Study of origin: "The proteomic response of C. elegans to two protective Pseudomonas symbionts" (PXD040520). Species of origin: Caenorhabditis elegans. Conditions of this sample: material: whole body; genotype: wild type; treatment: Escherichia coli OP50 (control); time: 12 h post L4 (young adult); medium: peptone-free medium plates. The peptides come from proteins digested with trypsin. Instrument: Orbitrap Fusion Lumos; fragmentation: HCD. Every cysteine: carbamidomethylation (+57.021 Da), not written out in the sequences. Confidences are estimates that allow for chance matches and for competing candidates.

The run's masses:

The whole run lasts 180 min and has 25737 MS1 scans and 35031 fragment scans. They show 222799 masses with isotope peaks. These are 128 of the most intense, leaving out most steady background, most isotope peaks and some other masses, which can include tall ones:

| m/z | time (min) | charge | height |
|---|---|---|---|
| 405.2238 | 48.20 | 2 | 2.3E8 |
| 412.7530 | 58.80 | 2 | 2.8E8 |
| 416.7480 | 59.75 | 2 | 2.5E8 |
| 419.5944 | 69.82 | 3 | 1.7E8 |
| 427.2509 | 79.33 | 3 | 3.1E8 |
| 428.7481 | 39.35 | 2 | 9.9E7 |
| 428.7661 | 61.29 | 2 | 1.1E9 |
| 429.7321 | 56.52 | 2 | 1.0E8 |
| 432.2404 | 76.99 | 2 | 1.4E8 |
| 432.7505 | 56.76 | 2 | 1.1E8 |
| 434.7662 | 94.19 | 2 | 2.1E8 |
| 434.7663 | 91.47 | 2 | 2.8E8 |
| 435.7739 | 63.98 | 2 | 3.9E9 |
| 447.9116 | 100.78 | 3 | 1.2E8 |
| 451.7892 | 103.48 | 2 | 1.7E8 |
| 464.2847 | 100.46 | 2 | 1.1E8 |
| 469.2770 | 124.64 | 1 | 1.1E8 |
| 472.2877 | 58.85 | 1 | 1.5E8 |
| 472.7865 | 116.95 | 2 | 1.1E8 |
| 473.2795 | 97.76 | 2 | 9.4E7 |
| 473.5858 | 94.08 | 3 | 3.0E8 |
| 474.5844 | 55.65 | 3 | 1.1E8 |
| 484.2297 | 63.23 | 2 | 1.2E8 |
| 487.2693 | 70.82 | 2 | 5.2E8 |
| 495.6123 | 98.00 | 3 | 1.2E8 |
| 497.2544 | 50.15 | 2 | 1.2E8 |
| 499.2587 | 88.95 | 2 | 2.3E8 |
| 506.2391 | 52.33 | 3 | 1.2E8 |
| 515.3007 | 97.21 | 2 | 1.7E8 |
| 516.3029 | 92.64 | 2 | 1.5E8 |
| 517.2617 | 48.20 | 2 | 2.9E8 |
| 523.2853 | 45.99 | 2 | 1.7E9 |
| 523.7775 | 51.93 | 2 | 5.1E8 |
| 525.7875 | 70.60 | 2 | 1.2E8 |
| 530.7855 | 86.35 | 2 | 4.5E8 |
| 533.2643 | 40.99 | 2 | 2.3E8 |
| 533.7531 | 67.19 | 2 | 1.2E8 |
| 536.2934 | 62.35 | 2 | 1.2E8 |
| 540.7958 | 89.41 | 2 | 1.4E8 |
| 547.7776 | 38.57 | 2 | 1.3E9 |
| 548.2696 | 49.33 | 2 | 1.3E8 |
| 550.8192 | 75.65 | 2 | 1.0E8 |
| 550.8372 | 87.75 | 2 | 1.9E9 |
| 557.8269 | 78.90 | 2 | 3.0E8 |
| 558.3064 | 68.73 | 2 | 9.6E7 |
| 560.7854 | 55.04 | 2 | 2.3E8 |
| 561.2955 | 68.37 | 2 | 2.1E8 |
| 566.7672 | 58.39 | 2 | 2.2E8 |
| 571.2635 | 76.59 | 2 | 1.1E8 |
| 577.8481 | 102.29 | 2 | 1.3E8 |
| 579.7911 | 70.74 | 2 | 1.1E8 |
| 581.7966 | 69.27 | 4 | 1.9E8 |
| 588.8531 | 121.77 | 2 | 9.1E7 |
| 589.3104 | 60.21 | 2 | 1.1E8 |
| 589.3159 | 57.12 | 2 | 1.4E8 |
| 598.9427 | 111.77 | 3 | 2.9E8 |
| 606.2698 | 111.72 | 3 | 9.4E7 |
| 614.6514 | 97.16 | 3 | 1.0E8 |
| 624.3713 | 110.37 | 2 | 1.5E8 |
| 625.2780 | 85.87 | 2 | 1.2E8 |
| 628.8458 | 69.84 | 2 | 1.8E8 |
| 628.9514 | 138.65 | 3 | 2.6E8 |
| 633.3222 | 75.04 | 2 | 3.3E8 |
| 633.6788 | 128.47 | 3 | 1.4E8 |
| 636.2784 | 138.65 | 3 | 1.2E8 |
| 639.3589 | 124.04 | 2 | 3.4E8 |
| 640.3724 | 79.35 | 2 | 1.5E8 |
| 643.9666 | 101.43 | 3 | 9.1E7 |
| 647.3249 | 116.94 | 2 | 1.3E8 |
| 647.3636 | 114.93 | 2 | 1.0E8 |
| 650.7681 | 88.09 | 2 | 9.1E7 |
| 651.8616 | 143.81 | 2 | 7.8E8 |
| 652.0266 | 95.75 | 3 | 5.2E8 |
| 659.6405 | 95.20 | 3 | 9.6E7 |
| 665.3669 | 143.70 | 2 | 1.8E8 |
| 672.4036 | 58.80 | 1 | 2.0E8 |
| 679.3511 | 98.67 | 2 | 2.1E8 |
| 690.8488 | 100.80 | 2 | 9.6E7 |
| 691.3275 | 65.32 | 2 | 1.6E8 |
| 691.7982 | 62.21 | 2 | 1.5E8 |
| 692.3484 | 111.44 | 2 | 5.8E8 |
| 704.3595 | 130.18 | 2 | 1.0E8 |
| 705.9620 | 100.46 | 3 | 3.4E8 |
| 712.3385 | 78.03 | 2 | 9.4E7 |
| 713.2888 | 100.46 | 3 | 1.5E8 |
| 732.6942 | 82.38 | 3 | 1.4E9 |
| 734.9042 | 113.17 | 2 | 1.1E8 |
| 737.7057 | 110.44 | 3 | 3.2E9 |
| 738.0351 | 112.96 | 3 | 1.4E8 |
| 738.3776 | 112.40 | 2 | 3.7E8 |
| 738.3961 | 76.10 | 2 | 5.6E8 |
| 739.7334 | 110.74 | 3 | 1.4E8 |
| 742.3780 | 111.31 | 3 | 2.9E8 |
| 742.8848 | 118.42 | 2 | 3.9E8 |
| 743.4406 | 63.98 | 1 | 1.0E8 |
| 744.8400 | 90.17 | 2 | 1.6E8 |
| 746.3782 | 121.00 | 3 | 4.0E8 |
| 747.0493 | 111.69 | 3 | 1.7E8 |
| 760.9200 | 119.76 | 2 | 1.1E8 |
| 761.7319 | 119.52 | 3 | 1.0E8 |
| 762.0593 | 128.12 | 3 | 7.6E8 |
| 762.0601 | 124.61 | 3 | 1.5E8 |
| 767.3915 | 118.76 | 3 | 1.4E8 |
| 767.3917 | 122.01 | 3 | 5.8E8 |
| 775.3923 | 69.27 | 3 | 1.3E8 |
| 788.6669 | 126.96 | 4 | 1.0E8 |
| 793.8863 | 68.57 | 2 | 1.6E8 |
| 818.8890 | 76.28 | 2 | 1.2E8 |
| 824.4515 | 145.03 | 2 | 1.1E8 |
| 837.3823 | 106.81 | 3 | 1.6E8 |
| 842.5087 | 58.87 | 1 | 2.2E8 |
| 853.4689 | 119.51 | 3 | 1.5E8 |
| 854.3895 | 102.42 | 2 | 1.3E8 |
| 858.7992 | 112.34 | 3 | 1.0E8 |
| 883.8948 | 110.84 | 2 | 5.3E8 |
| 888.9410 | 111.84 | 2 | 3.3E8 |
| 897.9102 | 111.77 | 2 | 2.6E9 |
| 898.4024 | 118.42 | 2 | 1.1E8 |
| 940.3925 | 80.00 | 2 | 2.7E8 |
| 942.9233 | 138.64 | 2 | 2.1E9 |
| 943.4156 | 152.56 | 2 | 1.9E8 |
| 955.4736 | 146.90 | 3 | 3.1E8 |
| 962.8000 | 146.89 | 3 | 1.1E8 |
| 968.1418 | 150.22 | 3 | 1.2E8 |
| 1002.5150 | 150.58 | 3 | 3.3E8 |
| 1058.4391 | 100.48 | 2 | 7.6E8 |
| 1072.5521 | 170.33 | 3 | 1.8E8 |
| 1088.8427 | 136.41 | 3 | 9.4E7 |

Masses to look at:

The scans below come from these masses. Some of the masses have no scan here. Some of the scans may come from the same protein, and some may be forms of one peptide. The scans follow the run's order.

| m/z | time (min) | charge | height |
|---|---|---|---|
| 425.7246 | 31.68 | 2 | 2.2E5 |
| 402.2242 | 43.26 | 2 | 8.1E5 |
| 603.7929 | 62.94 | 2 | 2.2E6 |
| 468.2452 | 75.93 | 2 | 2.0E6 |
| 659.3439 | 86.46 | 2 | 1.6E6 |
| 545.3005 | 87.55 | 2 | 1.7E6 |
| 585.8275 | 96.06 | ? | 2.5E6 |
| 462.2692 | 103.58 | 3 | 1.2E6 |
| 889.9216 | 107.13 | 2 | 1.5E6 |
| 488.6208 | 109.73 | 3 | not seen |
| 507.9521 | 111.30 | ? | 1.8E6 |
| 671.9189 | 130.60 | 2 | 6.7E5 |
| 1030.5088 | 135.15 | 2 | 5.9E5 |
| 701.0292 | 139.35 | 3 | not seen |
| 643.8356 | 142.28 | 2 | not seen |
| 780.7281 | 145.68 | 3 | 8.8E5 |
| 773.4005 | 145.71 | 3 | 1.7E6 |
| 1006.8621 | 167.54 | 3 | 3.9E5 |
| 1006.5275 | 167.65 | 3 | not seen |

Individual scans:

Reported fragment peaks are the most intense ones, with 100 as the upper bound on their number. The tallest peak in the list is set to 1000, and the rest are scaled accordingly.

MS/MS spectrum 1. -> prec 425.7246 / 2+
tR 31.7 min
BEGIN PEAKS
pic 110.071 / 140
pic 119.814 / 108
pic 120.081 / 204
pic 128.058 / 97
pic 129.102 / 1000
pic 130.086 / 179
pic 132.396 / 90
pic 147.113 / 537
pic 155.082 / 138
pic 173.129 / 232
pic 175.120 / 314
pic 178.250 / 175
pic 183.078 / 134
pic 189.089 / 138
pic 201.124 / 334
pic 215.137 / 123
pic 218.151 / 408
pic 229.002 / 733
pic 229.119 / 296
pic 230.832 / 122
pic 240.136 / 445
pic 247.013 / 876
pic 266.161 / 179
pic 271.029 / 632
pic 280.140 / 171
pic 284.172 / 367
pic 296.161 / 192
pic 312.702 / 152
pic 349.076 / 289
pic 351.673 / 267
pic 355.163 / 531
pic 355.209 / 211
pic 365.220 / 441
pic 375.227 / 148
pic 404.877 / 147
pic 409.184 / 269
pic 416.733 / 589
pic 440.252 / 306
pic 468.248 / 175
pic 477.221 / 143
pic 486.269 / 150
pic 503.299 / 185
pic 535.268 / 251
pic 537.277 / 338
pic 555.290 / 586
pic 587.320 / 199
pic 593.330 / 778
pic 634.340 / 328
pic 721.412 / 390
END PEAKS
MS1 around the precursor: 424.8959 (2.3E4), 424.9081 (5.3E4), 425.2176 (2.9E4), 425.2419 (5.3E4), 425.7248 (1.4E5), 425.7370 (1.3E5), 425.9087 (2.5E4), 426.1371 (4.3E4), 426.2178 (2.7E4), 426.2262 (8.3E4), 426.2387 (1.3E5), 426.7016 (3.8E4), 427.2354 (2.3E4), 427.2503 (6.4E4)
Best hit: (pyro)-QALEAAHK
Confidence in the match: likely
Source protein: Alcohol dehydrogenase class-3 (adh-5, Q17335), if the peptide is right
Fragment annotation:
y1-H2O+: 129.102
y5+: 555.290
y1+: 147.113
y2+: 284.172
y5-H2O+: 537.277
internal-EAAH: 409.184
y3+: 355.209
b3+: 296.161
y1-NH3+: 130.086
y2-H2O+: 266.161
internal-AAH: 280.140
immonium H: 110.071
a2+: 155.082
b2+: 183.078

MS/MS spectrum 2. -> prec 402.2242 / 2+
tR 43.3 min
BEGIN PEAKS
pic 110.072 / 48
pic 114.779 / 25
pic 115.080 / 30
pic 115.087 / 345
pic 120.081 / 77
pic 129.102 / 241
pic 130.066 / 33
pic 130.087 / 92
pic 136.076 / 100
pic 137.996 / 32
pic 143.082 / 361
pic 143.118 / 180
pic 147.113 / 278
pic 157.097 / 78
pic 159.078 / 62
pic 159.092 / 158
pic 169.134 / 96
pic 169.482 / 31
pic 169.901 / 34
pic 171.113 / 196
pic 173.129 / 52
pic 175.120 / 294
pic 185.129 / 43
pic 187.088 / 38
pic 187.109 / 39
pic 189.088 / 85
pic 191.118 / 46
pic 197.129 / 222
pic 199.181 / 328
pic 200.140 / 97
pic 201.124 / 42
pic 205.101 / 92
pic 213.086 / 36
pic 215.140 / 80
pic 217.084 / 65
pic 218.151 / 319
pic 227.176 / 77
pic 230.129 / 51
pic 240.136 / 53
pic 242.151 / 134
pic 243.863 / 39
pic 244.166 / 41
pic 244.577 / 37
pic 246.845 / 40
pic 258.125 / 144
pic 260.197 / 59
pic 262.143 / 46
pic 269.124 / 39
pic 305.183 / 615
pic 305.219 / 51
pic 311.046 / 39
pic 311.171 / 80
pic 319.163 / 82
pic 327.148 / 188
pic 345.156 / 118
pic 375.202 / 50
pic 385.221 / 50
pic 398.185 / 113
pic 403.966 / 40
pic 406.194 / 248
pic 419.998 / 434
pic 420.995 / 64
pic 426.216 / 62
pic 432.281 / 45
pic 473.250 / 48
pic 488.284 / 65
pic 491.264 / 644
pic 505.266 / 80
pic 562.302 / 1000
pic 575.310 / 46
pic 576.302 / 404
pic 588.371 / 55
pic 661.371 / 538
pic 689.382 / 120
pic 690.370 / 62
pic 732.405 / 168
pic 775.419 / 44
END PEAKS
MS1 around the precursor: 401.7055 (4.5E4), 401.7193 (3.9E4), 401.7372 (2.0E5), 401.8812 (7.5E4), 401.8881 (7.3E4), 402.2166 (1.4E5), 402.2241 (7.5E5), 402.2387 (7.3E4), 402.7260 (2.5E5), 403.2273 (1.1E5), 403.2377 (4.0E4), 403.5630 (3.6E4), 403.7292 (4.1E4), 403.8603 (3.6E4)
Best hit: AAVAWSAK
Confidence in the match: confident
Source protein: Alcohol dehydrogenase class-3 (adh-5, Q17335)
Fragment annotation:
y5+: 562.302
y4+: 491.264
y3+: 305.183
y6+: 661.371
b2+: 143.082
a2+: 115.087
y2+: 218.151
y1+: 147.113
y1-H2O+: 129.102
internal-AV: 171.113
internal-AWS-H2O: 327.148
internal-AV-CO: 143.118
y7+: 732.405
immonium W: 159.092
internal-AW: 258.125
b3+: 242.151
internal-AWS: 345.156
y2-H2O+: 200.140
y1-NH3+: 130.087
internal-SA: 159.078
internal-AW-CO: 230.129
y4-H2O+: 473.250
y2-NH3+: 201.124

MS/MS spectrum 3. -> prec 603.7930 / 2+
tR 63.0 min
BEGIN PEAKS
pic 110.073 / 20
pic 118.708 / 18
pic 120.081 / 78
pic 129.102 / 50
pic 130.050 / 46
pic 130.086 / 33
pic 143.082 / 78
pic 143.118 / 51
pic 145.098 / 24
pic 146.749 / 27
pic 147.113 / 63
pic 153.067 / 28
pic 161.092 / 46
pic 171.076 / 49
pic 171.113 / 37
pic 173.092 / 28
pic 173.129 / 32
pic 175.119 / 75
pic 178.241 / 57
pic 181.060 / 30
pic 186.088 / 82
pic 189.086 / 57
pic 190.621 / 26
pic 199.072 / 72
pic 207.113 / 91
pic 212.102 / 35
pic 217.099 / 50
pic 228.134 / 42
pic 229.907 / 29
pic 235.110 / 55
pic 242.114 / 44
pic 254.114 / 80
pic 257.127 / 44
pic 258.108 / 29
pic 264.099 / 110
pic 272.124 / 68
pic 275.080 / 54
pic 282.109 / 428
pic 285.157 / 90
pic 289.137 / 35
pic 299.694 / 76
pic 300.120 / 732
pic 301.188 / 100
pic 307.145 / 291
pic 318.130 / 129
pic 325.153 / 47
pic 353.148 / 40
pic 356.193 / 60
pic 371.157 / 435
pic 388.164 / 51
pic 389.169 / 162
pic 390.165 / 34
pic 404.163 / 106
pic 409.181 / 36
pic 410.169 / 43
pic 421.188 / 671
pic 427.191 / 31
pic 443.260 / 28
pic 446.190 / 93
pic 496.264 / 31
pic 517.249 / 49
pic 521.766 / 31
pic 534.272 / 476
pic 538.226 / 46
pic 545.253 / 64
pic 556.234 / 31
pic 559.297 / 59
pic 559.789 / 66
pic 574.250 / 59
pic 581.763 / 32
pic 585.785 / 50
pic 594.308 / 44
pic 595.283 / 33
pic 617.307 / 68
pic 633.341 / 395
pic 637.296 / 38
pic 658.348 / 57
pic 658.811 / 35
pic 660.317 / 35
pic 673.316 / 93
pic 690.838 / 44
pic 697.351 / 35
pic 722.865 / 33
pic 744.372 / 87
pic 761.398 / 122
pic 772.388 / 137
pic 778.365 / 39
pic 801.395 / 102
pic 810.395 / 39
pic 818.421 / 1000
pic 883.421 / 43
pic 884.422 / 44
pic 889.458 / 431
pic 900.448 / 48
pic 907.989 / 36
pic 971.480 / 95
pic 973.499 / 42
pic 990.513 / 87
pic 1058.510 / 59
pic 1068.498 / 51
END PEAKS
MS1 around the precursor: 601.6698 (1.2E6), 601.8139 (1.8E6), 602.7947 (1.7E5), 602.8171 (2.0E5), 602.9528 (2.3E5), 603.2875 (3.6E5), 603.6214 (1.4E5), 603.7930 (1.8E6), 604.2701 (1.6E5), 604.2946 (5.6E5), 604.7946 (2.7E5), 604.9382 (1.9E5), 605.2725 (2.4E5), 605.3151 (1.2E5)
Best hit: (ac)-SSTAGQVINCK
Confidence in the match: confident
Source protein: Alcohol dehydrogenase class-3 (adh-5, Q17335)
Fragment annotation:
y7+: 818.421
b3-H2O+: 300.120
y3+: 421.188
y4+: 534.272
b4-H2O+: 371.157
y8+: 889.458
y5+: 633.341
y2+: 307.145
b4+: 389.169
b3+: 318.130
y6+: 761.398
y3-NH3+: 404.163
y7-NH3+: 801.395
b7+: 673.316
b5+: 446.190
internal-GQV: 285.157
y6-NH3+: 744.372
y9+: 990.513
internal-GQ: 186.088
b2-H2O+: 199.072
y1+: 147.113
internal-AGQV: 356.193
b6+: 574.250
a2+: 189.086
internal-NC: 275.080
internal-INC: 388.164
y1-H2O+: 129.102
y4-NH3+: 517.249
b9+: 900.448
b1+: 130.050
b9-NH3+ 13C: 884.422
internal-AGQ: 257.127
b9-NH3+: 883.421
internal-QV: 228.134
precursor-NH3++: 595.283
y1-NH3+: 130.086
b6-H2O+: 556.234
internal-TA: 173.092
internal-TA-CO: 145.098

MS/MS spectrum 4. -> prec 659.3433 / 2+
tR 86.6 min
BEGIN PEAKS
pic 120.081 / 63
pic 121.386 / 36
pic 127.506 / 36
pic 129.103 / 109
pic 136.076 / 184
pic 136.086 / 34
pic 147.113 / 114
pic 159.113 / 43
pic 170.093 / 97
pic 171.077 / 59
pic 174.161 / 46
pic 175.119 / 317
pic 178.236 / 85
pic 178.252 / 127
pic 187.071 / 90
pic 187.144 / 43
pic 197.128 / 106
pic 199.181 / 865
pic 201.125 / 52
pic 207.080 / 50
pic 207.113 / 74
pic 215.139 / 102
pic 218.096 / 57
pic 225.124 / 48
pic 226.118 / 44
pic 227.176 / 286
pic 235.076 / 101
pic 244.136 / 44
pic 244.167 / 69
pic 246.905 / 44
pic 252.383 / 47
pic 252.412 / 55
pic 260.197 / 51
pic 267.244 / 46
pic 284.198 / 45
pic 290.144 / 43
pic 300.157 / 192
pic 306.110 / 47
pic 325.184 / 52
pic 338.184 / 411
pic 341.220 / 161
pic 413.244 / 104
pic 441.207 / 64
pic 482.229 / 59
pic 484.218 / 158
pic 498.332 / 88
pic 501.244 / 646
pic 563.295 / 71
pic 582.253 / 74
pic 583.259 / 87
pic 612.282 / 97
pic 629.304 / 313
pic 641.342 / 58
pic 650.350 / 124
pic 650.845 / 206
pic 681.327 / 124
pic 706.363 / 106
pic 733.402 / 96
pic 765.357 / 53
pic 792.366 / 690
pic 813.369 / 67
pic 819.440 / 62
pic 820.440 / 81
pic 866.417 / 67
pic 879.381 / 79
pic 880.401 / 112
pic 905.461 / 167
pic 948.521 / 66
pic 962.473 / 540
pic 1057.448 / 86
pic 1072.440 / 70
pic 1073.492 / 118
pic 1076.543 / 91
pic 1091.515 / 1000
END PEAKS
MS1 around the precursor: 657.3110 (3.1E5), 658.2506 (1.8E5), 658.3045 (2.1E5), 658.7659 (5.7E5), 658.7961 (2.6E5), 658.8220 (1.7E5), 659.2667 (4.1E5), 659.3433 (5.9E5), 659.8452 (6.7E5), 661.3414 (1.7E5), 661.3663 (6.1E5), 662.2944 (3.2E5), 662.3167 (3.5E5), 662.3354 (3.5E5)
Best hit: LIEGLYQPNDR
Confidence in the match: confident
Source protein: Uridine 5'-monophosphate synthase (umps-1, G5EDZ2)
Fragment annotation:
y9+: 1091.515
a2+: 199.181
y6+: 792.366
y4+: 501.244
y8+: 962.473
y1+: 175.119
y5+: 629.304
b2+: 227.176
internal-IEG: 300.157
immonium Y: 136.076
y4-NH3+: 484.218
b4+: 413.244
y5-NH3+: 612.282
internal-EG: 187.071
internal-QP: 226.118
y2+: 290.144

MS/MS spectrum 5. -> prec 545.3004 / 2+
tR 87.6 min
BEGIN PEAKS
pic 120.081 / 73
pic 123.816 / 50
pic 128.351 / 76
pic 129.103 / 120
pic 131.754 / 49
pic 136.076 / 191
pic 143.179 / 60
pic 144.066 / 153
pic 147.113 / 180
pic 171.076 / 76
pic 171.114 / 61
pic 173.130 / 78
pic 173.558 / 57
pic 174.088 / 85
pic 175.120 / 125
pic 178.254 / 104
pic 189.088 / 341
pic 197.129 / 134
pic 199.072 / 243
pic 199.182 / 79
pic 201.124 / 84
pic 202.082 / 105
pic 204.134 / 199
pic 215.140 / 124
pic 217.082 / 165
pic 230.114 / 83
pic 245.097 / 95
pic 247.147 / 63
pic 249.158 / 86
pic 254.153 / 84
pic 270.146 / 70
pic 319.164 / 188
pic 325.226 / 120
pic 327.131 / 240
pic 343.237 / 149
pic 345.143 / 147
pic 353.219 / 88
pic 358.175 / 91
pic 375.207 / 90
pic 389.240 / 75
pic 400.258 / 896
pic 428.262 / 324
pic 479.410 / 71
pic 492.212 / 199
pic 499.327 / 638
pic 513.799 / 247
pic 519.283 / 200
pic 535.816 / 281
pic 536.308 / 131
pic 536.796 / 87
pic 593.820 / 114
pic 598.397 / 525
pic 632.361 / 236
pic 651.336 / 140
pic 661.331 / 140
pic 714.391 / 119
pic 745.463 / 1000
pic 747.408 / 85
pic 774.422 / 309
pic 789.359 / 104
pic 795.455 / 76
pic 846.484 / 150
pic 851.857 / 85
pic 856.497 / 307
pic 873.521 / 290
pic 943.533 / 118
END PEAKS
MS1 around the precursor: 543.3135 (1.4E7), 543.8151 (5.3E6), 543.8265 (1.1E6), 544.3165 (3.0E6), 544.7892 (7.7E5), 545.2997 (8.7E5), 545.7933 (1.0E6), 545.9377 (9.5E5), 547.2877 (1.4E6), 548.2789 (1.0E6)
Best hit: DTQFVVGPVK
Confidence in the match: confident
Source protein: P-granule-associated protein deps-1 (deps-1, Q9N303)
Fragment annotation:
y7+: 745.463
y4+: 400.258
y5+: 499.327
y6+: 598.397
a2+: 189.088
y8-NH3+: 856.497
y8+: 873.521
b2-H2O+: 199.072
b3-H2O+: 327.131
b4+: 492.212
y1+: 147.113
b2+: 217.082
y3+: 343.237
b3+: 345.143
internal-PV: 197.129
y3-H2O+: 325.226
y1-H2O+: 129.103
internal-QFV: 375.207
internal-VVGP: 353.219
precursor-NH3++: 536.796
internal-VGP: 254.153
internal-TQ: 230.114
immonium F: 120.081
internal-FV: 247.147

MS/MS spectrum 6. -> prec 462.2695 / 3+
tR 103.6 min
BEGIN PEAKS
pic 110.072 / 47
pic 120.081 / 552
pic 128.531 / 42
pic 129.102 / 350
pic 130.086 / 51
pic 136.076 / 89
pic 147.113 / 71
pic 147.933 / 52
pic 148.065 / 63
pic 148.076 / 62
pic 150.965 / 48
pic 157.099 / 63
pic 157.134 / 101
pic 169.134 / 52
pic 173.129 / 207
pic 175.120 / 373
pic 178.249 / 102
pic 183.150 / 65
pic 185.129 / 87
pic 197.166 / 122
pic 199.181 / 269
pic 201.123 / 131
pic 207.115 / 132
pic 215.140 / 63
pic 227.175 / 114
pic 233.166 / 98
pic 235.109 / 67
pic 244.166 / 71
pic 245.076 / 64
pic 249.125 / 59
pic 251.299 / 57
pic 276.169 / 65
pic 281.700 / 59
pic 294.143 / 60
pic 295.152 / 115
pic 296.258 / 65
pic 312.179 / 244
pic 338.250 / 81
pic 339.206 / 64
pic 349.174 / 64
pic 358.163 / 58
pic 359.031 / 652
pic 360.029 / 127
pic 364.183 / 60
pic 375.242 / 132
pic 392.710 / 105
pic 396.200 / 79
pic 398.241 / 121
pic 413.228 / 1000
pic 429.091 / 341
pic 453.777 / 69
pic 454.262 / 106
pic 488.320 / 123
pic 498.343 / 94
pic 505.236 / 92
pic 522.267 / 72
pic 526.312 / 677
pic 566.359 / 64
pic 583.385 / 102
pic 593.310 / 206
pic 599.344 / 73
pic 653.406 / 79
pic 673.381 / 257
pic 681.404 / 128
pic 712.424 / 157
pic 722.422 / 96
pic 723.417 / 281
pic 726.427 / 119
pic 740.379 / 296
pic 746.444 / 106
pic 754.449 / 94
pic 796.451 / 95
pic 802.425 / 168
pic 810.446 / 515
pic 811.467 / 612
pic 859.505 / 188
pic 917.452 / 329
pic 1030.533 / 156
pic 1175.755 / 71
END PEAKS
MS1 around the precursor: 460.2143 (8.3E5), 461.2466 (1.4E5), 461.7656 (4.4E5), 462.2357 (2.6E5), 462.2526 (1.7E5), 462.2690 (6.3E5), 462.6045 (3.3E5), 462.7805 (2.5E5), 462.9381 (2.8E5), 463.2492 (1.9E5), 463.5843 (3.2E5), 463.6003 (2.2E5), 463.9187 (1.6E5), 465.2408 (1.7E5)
Best hit: KLLIDEFITHR
Confidence in the match: confident
Source protein: Alcohol dehydrogenase class-3 (adh-5, Q17335)
Fragment annotation:
y3+: 413.228
y4+: 526.312
immonium F: 120.081
y1+: 175.120
y7+: 917.452
y5+: 673.381
y2+: 312.179
b7+: 859.505
y6+: 802.425
b6+: 712.424
y8+: 1030.533
y3++: 207.115
y2-NH3+: 295.152
y6-H2O++: 392.710
b5+: 583.385
y3-NH3+: 396.200
b5-NH3+: 566.359
internal-IDE: 358.163
b3-H2O++: 169.134
immonium H: 110.072

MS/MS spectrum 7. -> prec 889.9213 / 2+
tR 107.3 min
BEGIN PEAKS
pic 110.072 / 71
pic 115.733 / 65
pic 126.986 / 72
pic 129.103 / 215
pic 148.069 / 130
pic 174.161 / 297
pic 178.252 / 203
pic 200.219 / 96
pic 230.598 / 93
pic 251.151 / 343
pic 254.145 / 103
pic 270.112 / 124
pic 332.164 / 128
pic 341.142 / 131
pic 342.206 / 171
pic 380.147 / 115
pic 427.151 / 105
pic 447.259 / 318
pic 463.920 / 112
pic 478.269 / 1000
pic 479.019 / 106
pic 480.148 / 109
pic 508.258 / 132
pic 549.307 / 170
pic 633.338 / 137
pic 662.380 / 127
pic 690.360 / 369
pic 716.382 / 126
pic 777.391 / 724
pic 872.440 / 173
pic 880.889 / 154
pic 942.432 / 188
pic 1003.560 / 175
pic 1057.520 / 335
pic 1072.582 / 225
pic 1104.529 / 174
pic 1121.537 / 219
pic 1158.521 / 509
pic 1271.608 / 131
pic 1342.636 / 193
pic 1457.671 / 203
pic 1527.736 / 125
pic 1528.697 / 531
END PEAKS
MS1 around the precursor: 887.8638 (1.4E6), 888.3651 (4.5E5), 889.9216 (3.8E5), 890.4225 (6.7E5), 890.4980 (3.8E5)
Best hit: LHADAITDFNEEFTR
Confidence in the match: probable
Source protein: Uridine 5'-monophosphate synthase (umps-1, G5EDZ2)
Fragment annotation:
y13+: 1528.697
y9+: 1158.521
b2+: 251.151
y12+: 1457.671
y11+: 1342.636
y7+: 942.432
b5+: 508.258
y10+: 1271.608
immonium H: 110.072

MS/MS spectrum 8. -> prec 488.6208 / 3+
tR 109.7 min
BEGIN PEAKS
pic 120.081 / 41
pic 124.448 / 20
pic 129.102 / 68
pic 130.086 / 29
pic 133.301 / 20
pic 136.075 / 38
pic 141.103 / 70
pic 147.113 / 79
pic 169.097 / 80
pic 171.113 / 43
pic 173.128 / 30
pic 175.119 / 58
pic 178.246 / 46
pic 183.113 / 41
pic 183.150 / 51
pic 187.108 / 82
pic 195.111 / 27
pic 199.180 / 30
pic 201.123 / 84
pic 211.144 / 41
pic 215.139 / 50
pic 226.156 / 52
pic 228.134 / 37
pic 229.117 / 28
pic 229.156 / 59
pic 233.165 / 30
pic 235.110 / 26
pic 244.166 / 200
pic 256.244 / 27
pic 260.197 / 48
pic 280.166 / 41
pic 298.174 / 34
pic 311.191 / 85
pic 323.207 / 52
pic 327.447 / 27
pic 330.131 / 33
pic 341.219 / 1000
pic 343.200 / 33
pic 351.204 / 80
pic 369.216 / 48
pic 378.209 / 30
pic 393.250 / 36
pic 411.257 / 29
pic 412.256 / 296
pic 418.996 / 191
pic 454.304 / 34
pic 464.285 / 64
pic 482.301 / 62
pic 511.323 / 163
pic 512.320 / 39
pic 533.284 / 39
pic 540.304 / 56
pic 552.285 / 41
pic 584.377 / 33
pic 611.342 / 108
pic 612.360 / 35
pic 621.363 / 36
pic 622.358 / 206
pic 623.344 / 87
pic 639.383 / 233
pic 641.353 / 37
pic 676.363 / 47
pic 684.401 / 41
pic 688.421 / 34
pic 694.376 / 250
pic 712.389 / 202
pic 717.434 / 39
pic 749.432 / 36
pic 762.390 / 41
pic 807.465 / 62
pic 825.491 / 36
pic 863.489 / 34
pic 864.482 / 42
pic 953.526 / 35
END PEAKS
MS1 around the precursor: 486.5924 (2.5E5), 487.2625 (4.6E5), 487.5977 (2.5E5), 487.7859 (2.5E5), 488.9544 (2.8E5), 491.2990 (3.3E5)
Best hit: APLSIETIQVAPPK
Confidence in the match: confident
Source protein: Alcohol dehydrogenase class-3 (adh-5, Q17335)
Fragment annotation:
y3+: 341.219
y4+: 412.256
b7-H2O+: 694.376
y6+: 639.383
y6-NH3+: 622.358
b7+: 712.389
y2+: 244.166
y5+: 511.323
b6+: 611.342
internal-LS: 201.123
b4-H2O+: 351.204
b2+: 169.097
y1+: 147.113
a2+: 141.103
y1-H2O+: 129.102
b5-H2O+: 464.285
b8-H2O+: 807.465
b5+: 482.301
internal-PLSIE: 540.304
y3-H2O+: 323.207
y2-H2O+: 226.156
internal-PL-CO: 183.150
internal-TI: 215.139
b4+: 369.216
y3++: 171.113
internal-PL: 211.144
internal-LS-H2O: 183.113
internal-PLS-H2O: 280.166
internal-PLSIET: 641.353
internal-QV: 228.134
b9+: 953.526
a5+: 454.304
internal-PLS: 298.174
internal-TIQ: 343.200
internal-LS-CO: 173.128
y1-NH3+: 130.086
internal-PP: 195.111

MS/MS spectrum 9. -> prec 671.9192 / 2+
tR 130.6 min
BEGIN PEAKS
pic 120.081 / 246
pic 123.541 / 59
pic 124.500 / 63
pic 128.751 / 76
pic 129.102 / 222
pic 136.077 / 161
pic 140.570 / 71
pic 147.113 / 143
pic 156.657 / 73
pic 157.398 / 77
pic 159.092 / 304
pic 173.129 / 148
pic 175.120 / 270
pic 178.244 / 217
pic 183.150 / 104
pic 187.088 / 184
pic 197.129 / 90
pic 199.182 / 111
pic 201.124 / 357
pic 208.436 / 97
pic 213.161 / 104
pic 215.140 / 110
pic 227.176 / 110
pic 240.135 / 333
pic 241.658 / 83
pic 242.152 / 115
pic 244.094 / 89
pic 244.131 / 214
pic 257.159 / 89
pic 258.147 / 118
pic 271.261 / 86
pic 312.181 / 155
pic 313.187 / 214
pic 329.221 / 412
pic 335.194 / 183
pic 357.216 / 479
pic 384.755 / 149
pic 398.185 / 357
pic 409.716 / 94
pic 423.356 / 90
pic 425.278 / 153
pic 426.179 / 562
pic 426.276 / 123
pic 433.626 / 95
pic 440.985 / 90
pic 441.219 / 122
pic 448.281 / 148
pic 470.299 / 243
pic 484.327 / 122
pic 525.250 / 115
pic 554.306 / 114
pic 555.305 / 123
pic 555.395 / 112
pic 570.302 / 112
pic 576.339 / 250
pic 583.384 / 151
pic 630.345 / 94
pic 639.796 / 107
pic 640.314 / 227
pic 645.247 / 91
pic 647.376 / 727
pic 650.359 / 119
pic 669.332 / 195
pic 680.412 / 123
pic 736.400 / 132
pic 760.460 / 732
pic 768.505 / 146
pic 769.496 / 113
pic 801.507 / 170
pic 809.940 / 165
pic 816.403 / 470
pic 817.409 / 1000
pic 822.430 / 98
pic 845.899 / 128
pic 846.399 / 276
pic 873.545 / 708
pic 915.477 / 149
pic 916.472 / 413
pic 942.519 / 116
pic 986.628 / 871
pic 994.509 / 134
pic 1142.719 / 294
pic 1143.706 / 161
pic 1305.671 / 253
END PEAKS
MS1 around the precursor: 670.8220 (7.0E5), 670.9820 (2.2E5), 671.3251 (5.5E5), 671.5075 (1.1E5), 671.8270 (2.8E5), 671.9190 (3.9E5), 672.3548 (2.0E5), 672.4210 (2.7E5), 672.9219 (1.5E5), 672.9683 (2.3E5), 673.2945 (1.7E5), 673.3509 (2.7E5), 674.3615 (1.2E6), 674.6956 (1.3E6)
Best hit: LSGVLLIAQLSTK
Confidence in the match: confident
Source protein: Uridine 5'-monophosphate synthase (umps-1, G5EDZ2)
Fragment annotation:
y9+: 986.628
y7+: 760.460
y6+: 647.376
y8+: 873.545
b4+: 357.216
a4+: 329.221
b2+: 201.124
b3-H2O+: 240.135
y11+: 1142.719
y5+: 576.339
b5+: 470.299
y1-H2O+: 129.102
internal-SGV: 244.131
internal-IAQ: 313.187
y3+: 335.194
b6+: 583.384
y4+: 448.281
a2+: 173.129
y1+: 147.113
internal-LIAQ: 426.276
b3+: 258.147
y6-NH3+: 630.345

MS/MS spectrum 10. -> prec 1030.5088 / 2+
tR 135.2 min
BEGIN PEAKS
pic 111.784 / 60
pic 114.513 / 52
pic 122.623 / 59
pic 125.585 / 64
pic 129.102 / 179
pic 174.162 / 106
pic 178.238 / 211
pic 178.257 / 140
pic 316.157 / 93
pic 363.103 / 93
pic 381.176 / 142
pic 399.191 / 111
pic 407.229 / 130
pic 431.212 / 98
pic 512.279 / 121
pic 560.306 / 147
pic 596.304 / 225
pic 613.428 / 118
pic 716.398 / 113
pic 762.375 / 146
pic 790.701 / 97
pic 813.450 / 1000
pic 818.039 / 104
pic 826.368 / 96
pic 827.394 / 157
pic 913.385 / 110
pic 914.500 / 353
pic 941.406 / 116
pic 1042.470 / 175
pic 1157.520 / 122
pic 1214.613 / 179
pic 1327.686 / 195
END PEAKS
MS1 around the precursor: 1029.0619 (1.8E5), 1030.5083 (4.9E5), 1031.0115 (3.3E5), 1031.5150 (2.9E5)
Best hit: VSACSDLLNWTPGVNLDAK
Confidence in the match: probable
Source protein: Uridine 5'-monophosphate synthase (umps-1, G5EDZ2)
Fragment annotation:
y8+: 813.450
y9+: 914.500
internal-PGVNLD: 596.304
y12+: 1327.686
y1-H2O+: 129.102
y11+: 1214.613
y5+: 560.306
y7+: 716.398

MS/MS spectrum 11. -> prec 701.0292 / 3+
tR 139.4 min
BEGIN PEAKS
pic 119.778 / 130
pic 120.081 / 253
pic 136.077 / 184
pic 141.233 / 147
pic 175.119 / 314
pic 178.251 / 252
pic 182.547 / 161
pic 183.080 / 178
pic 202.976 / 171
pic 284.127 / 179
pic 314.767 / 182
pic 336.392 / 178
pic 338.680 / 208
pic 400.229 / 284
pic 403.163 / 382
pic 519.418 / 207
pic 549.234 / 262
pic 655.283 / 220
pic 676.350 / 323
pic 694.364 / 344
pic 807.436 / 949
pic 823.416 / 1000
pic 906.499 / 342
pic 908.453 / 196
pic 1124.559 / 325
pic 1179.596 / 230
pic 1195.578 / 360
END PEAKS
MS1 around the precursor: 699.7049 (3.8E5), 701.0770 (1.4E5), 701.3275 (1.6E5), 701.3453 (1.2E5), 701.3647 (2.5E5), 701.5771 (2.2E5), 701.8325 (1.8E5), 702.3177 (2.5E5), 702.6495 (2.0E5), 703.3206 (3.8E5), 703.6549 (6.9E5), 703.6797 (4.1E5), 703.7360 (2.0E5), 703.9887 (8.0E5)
Best hit: VLHTENLVASDVFCILDR
Confidence in the match: probable
Source protein: Uridine 5'-monophosphate synthase (umps-1, G5EDZ2)
Fragment annotation:
y6+: 823.416
b7+: 807.436
y10+: 1195.578
b6+: 694.364
b8+: 906.499
y9+: 1124.559
y5+: 676.350
y1+: 175.119
immonium F: 120.081
b11+: 1179.596
y5++: 338.680

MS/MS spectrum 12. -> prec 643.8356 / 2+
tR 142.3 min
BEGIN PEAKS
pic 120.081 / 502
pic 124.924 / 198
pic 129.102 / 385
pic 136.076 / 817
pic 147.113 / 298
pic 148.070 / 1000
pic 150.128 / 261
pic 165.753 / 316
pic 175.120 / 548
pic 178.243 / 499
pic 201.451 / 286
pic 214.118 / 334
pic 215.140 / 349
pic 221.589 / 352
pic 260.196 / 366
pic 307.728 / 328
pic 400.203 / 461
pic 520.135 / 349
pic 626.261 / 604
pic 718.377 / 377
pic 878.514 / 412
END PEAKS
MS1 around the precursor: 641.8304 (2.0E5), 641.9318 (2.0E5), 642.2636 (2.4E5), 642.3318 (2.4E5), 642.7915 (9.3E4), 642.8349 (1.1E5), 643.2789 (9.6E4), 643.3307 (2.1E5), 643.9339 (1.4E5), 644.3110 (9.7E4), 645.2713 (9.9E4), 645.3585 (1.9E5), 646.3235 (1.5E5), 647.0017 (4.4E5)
Best hit: no reliable match

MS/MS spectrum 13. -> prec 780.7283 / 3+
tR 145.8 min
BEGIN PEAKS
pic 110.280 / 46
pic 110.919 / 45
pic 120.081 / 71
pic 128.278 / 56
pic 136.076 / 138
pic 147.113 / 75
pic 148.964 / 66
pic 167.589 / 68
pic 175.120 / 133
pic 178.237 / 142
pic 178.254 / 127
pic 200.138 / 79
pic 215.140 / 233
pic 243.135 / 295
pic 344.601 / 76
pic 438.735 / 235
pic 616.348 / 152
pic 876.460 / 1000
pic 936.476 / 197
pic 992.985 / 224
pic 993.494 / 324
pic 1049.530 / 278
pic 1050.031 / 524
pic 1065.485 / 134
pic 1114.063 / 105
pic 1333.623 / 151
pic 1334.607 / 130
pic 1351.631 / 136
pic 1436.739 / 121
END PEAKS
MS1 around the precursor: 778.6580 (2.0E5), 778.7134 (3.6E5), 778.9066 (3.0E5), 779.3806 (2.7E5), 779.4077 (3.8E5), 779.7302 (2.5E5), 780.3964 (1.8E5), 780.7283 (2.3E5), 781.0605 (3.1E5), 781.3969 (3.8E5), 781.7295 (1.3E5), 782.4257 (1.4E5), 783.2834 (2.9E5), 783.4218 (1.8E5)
Best hit: LEINSELENLSSLPYVENVR + a sodium ion in place of a proton (+21.982 Da) (site open)
Confidence in the match: possible
Source protein: Uridine 5'-monophosphate synthase (umps-1, G5EDZ2), if the peptide is right
Fragment annotation:
y7+: 876.460
y18++ 13C: 1050.031
y17++ 13C: 993.494
b2+: 243.135
y18++: 1049.530
y7++: 438.735
a2+: 215.140
y17++: 992.985
y5+: 616.348
b12-H2O+: 1333.623
immonium Y: 136.076
b12+: 1351.631
y1+: 175.120
b12-NH3+: 1334.607
y19++: 1114.063

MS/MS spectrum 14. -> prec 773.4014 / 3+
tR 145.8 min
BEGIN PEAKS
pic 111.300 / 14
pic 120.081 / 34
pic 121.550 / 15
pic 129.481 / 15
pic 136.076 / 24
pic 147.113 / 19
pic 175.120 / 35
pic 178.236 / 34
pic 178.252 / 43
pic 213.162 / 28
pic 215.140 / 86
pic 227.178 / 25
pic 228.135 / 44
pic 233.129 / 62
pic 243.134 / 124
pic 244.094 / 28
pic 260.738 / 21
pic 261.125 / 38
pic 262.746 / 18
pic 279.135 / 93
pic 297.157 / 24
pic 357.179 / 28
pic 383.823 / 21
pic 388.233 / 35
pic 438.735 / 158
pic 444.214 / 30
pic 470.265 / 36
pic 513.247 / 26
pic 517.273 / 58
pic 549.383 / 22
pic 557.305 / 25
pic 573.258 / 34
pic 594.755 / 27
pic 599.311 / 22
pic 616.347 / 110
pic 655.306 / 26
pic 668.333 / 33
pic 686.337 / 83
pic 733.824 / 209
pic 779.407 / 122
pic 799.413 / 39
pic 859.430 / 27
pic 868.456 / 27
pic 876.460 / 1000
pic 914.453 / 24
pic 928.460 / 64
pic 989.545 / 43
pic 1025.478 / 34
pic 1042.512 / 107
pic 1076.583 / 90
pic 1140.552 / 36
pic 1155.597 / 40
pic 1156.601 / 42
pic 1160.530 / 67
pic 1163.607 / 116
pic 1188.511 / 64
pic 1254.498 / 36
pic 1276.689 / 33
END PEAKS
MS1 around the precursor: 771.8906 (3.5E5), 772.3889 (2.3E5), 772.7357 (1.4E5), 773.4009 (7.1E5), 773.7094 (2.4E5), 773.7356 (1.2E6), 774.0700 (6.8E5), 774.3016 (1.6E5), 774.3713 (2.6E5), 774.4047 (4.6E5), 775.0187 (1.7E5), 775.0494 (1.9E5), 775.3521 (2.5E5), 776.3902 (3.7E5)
Best hit: LEINSELENLSSLPYVENVR
Confidence in the match: confident
Source protein: Uridine 5'-monophosphate synthase (umps-1, G5EDZ2)
Fragment annotation:
y7+: 876.460
y7++: 438.735
b2+: 243.134
y6+: 779.407
y10+: 1163.607
y5+: 616.347
b9+: 1042.512
y9+: 1076.583
a2+: 215.140
b6+: 686.337
b8+: 928.460
internal-PY-CO: 233.129
y4+: 517.273
internal-IN: 228.135
y8+: 989.545
b10+ 13C: 1156.601
b10+: 1155.597
b7+: 799.413
internal-PY: 261.125
b4+: 470.265
y1+: 175.120
y3+: 388.233
b9-NH3+: 1025.478
b6-H2O+: 668.333
y11+: 1276.689
internal-EINS: 444.214
internal-EN: 244.094
internal-EIN: 357.179
y7-NH3+: 859.430
immonium Y: 136.076
y5-NH3+: 599.311

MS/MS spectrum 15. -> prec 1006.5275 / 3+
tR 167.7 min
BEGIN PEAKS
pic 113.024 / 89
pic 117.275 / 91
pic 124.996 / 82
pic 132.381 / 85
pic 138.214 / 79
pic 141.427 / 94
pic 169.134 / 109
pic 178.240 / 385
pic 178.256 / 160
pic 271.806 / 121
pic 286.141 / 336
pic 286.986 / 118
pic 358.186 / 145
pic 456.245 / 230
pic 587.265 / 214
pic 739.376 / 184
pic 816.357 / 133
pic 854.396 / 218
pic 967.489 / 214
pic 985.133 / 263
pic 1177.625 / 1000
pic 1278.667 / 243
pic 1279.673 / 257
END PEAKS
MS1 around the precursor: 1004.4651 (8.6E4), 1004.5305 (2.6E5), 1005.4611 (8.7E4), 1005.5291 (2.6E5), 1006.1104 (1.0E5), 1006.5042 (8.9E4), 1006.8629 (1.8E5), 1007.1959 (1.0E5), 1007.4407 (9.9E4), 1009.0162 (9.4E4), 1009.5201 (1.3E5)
Best hit: AVDVAITEIITGEDAQLTPLLDSYQVSR
Confidence in the match: probable
Source protein: ABC transporter domain-containing protein (abt-4, Q9TXV8)
Fragment annotation:
y10+: 1177.625
b3+: 286.141
y11+ 13C: 1279.673
y11+: 1278.667
b5+: 456.245
y7+: 854.396
y8+: 967.489
y6+: 739.376

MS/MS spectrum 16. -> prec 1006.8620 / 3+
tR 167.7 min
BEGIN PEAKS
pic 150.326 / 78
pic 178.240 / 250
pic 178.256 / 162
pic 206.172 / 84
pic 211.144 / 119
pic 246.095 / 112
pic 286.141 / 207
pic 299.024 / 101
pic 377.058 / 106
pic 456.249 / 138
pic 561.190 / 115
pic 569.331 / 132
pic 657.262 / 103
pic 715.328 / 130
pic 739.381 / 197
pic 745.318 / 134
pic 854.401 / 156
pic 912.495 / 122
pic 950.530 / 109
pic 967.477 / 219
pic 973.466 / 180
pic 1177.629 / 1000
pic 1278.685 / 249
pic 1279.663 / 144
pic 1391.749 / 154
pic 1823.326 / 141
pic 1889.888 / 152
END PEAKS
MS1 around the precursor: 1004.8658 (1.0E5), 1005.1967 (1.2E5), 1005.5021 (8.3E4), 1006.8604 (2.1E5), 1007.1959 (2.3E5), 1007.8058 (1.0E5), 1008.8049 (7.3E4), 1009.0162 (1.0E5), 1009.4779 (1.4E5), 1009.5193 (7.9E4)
Best hit: AVDVAITEIITGEDAQLTPLLDSYQVSR via the M+1 peak
Confidence in the match: probable
Source protein: ABC transporter domain-containing protein (abt-4, Q9TXV8)
Fragment annotation:
y10+: 1177.629
y11+: 1278.685
y8+: 967.477
b3+: 286.141
y6+: 739.381
y7+: 854.401
y12+: 1391.749
b5+: 456.249
b6+: 569.331
b9+: 912.495
internal-PL: 211.144

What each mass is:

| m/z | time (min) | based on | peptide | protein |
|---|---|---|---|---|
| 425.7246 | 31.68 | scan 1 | (pyro)-QALEAAHK (uncertain) | adh-5, if the peptide is right |
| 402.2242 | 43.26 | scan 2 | AAVAWSAK | adh-5 |
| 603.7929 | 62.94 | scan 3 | (ac)-SSTAGQVINCK | adh-5 |
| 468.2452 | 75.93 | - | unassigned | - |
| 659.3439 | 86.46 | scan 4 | LIEGLYQPNDR | umps-1 |
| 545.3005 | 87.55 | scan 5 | DTQFVVGPVK | deps-1 |
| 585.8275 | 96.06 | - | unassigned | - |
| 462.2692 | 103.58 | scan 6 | KLLIDEFITHR | adh-5 |
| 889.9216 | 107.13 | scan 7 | LHADAITDFNEEFTR | umps-1 |
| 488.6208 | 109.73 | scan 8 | APLSIETIQVAPPK | adh-5 |
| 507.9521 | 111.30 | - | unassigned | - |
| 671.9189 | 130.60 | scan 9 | LSGVLLIAQLSTK | umps-1 |
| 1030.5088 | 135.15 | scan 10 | VSACSDLLNWTPGVNLDAK | umps-1 |
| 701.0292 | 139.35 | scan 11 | VLHTENLVASDVFCILDR | umps-1 |
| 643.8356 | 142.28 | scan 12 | unassigned | - |
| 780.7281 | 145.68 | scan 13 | LEINSELENLSSLPYVENVR plus a sodium ion in place of a proton (+21.982 Da), site not determined (only a guess) | umps-1, if the peptide is right |
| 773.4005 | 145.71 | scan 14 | LEINSELENLSSLPYVENVR | umps-1 |
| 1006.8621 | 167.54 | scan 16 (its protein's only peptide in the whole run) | AVDVAITEIITGEDAQLTPLLDSYQVSR via the M+1 peak | abt-4 (rests on one peptide) |
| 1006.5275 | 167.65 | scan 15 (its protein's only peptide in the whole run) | AVDVAITEIITGEDAQLTPLLDSYQVSR | abt-4 (rests on one peptide) |

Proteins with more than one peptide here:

- Scans 2, 3, 6 and 8: 4 peptides of Alcohol dehydrogenase class-3 (adh-5, Q17335). These scans cover residues 2-34 and 346-356 of its 384 residues. Scan 1 may belong here too.
- Scans 4, 7, 9, 10, 11 and 14: 6 peptides of Uridine 5'-monophosphate synthase (umps-1, G5EDZ2). These scans cover residues 115-125, 145-162, 218-237, 294-308, 377-389 and 422-440 of its 497 residues. Scan 13 may belong here too.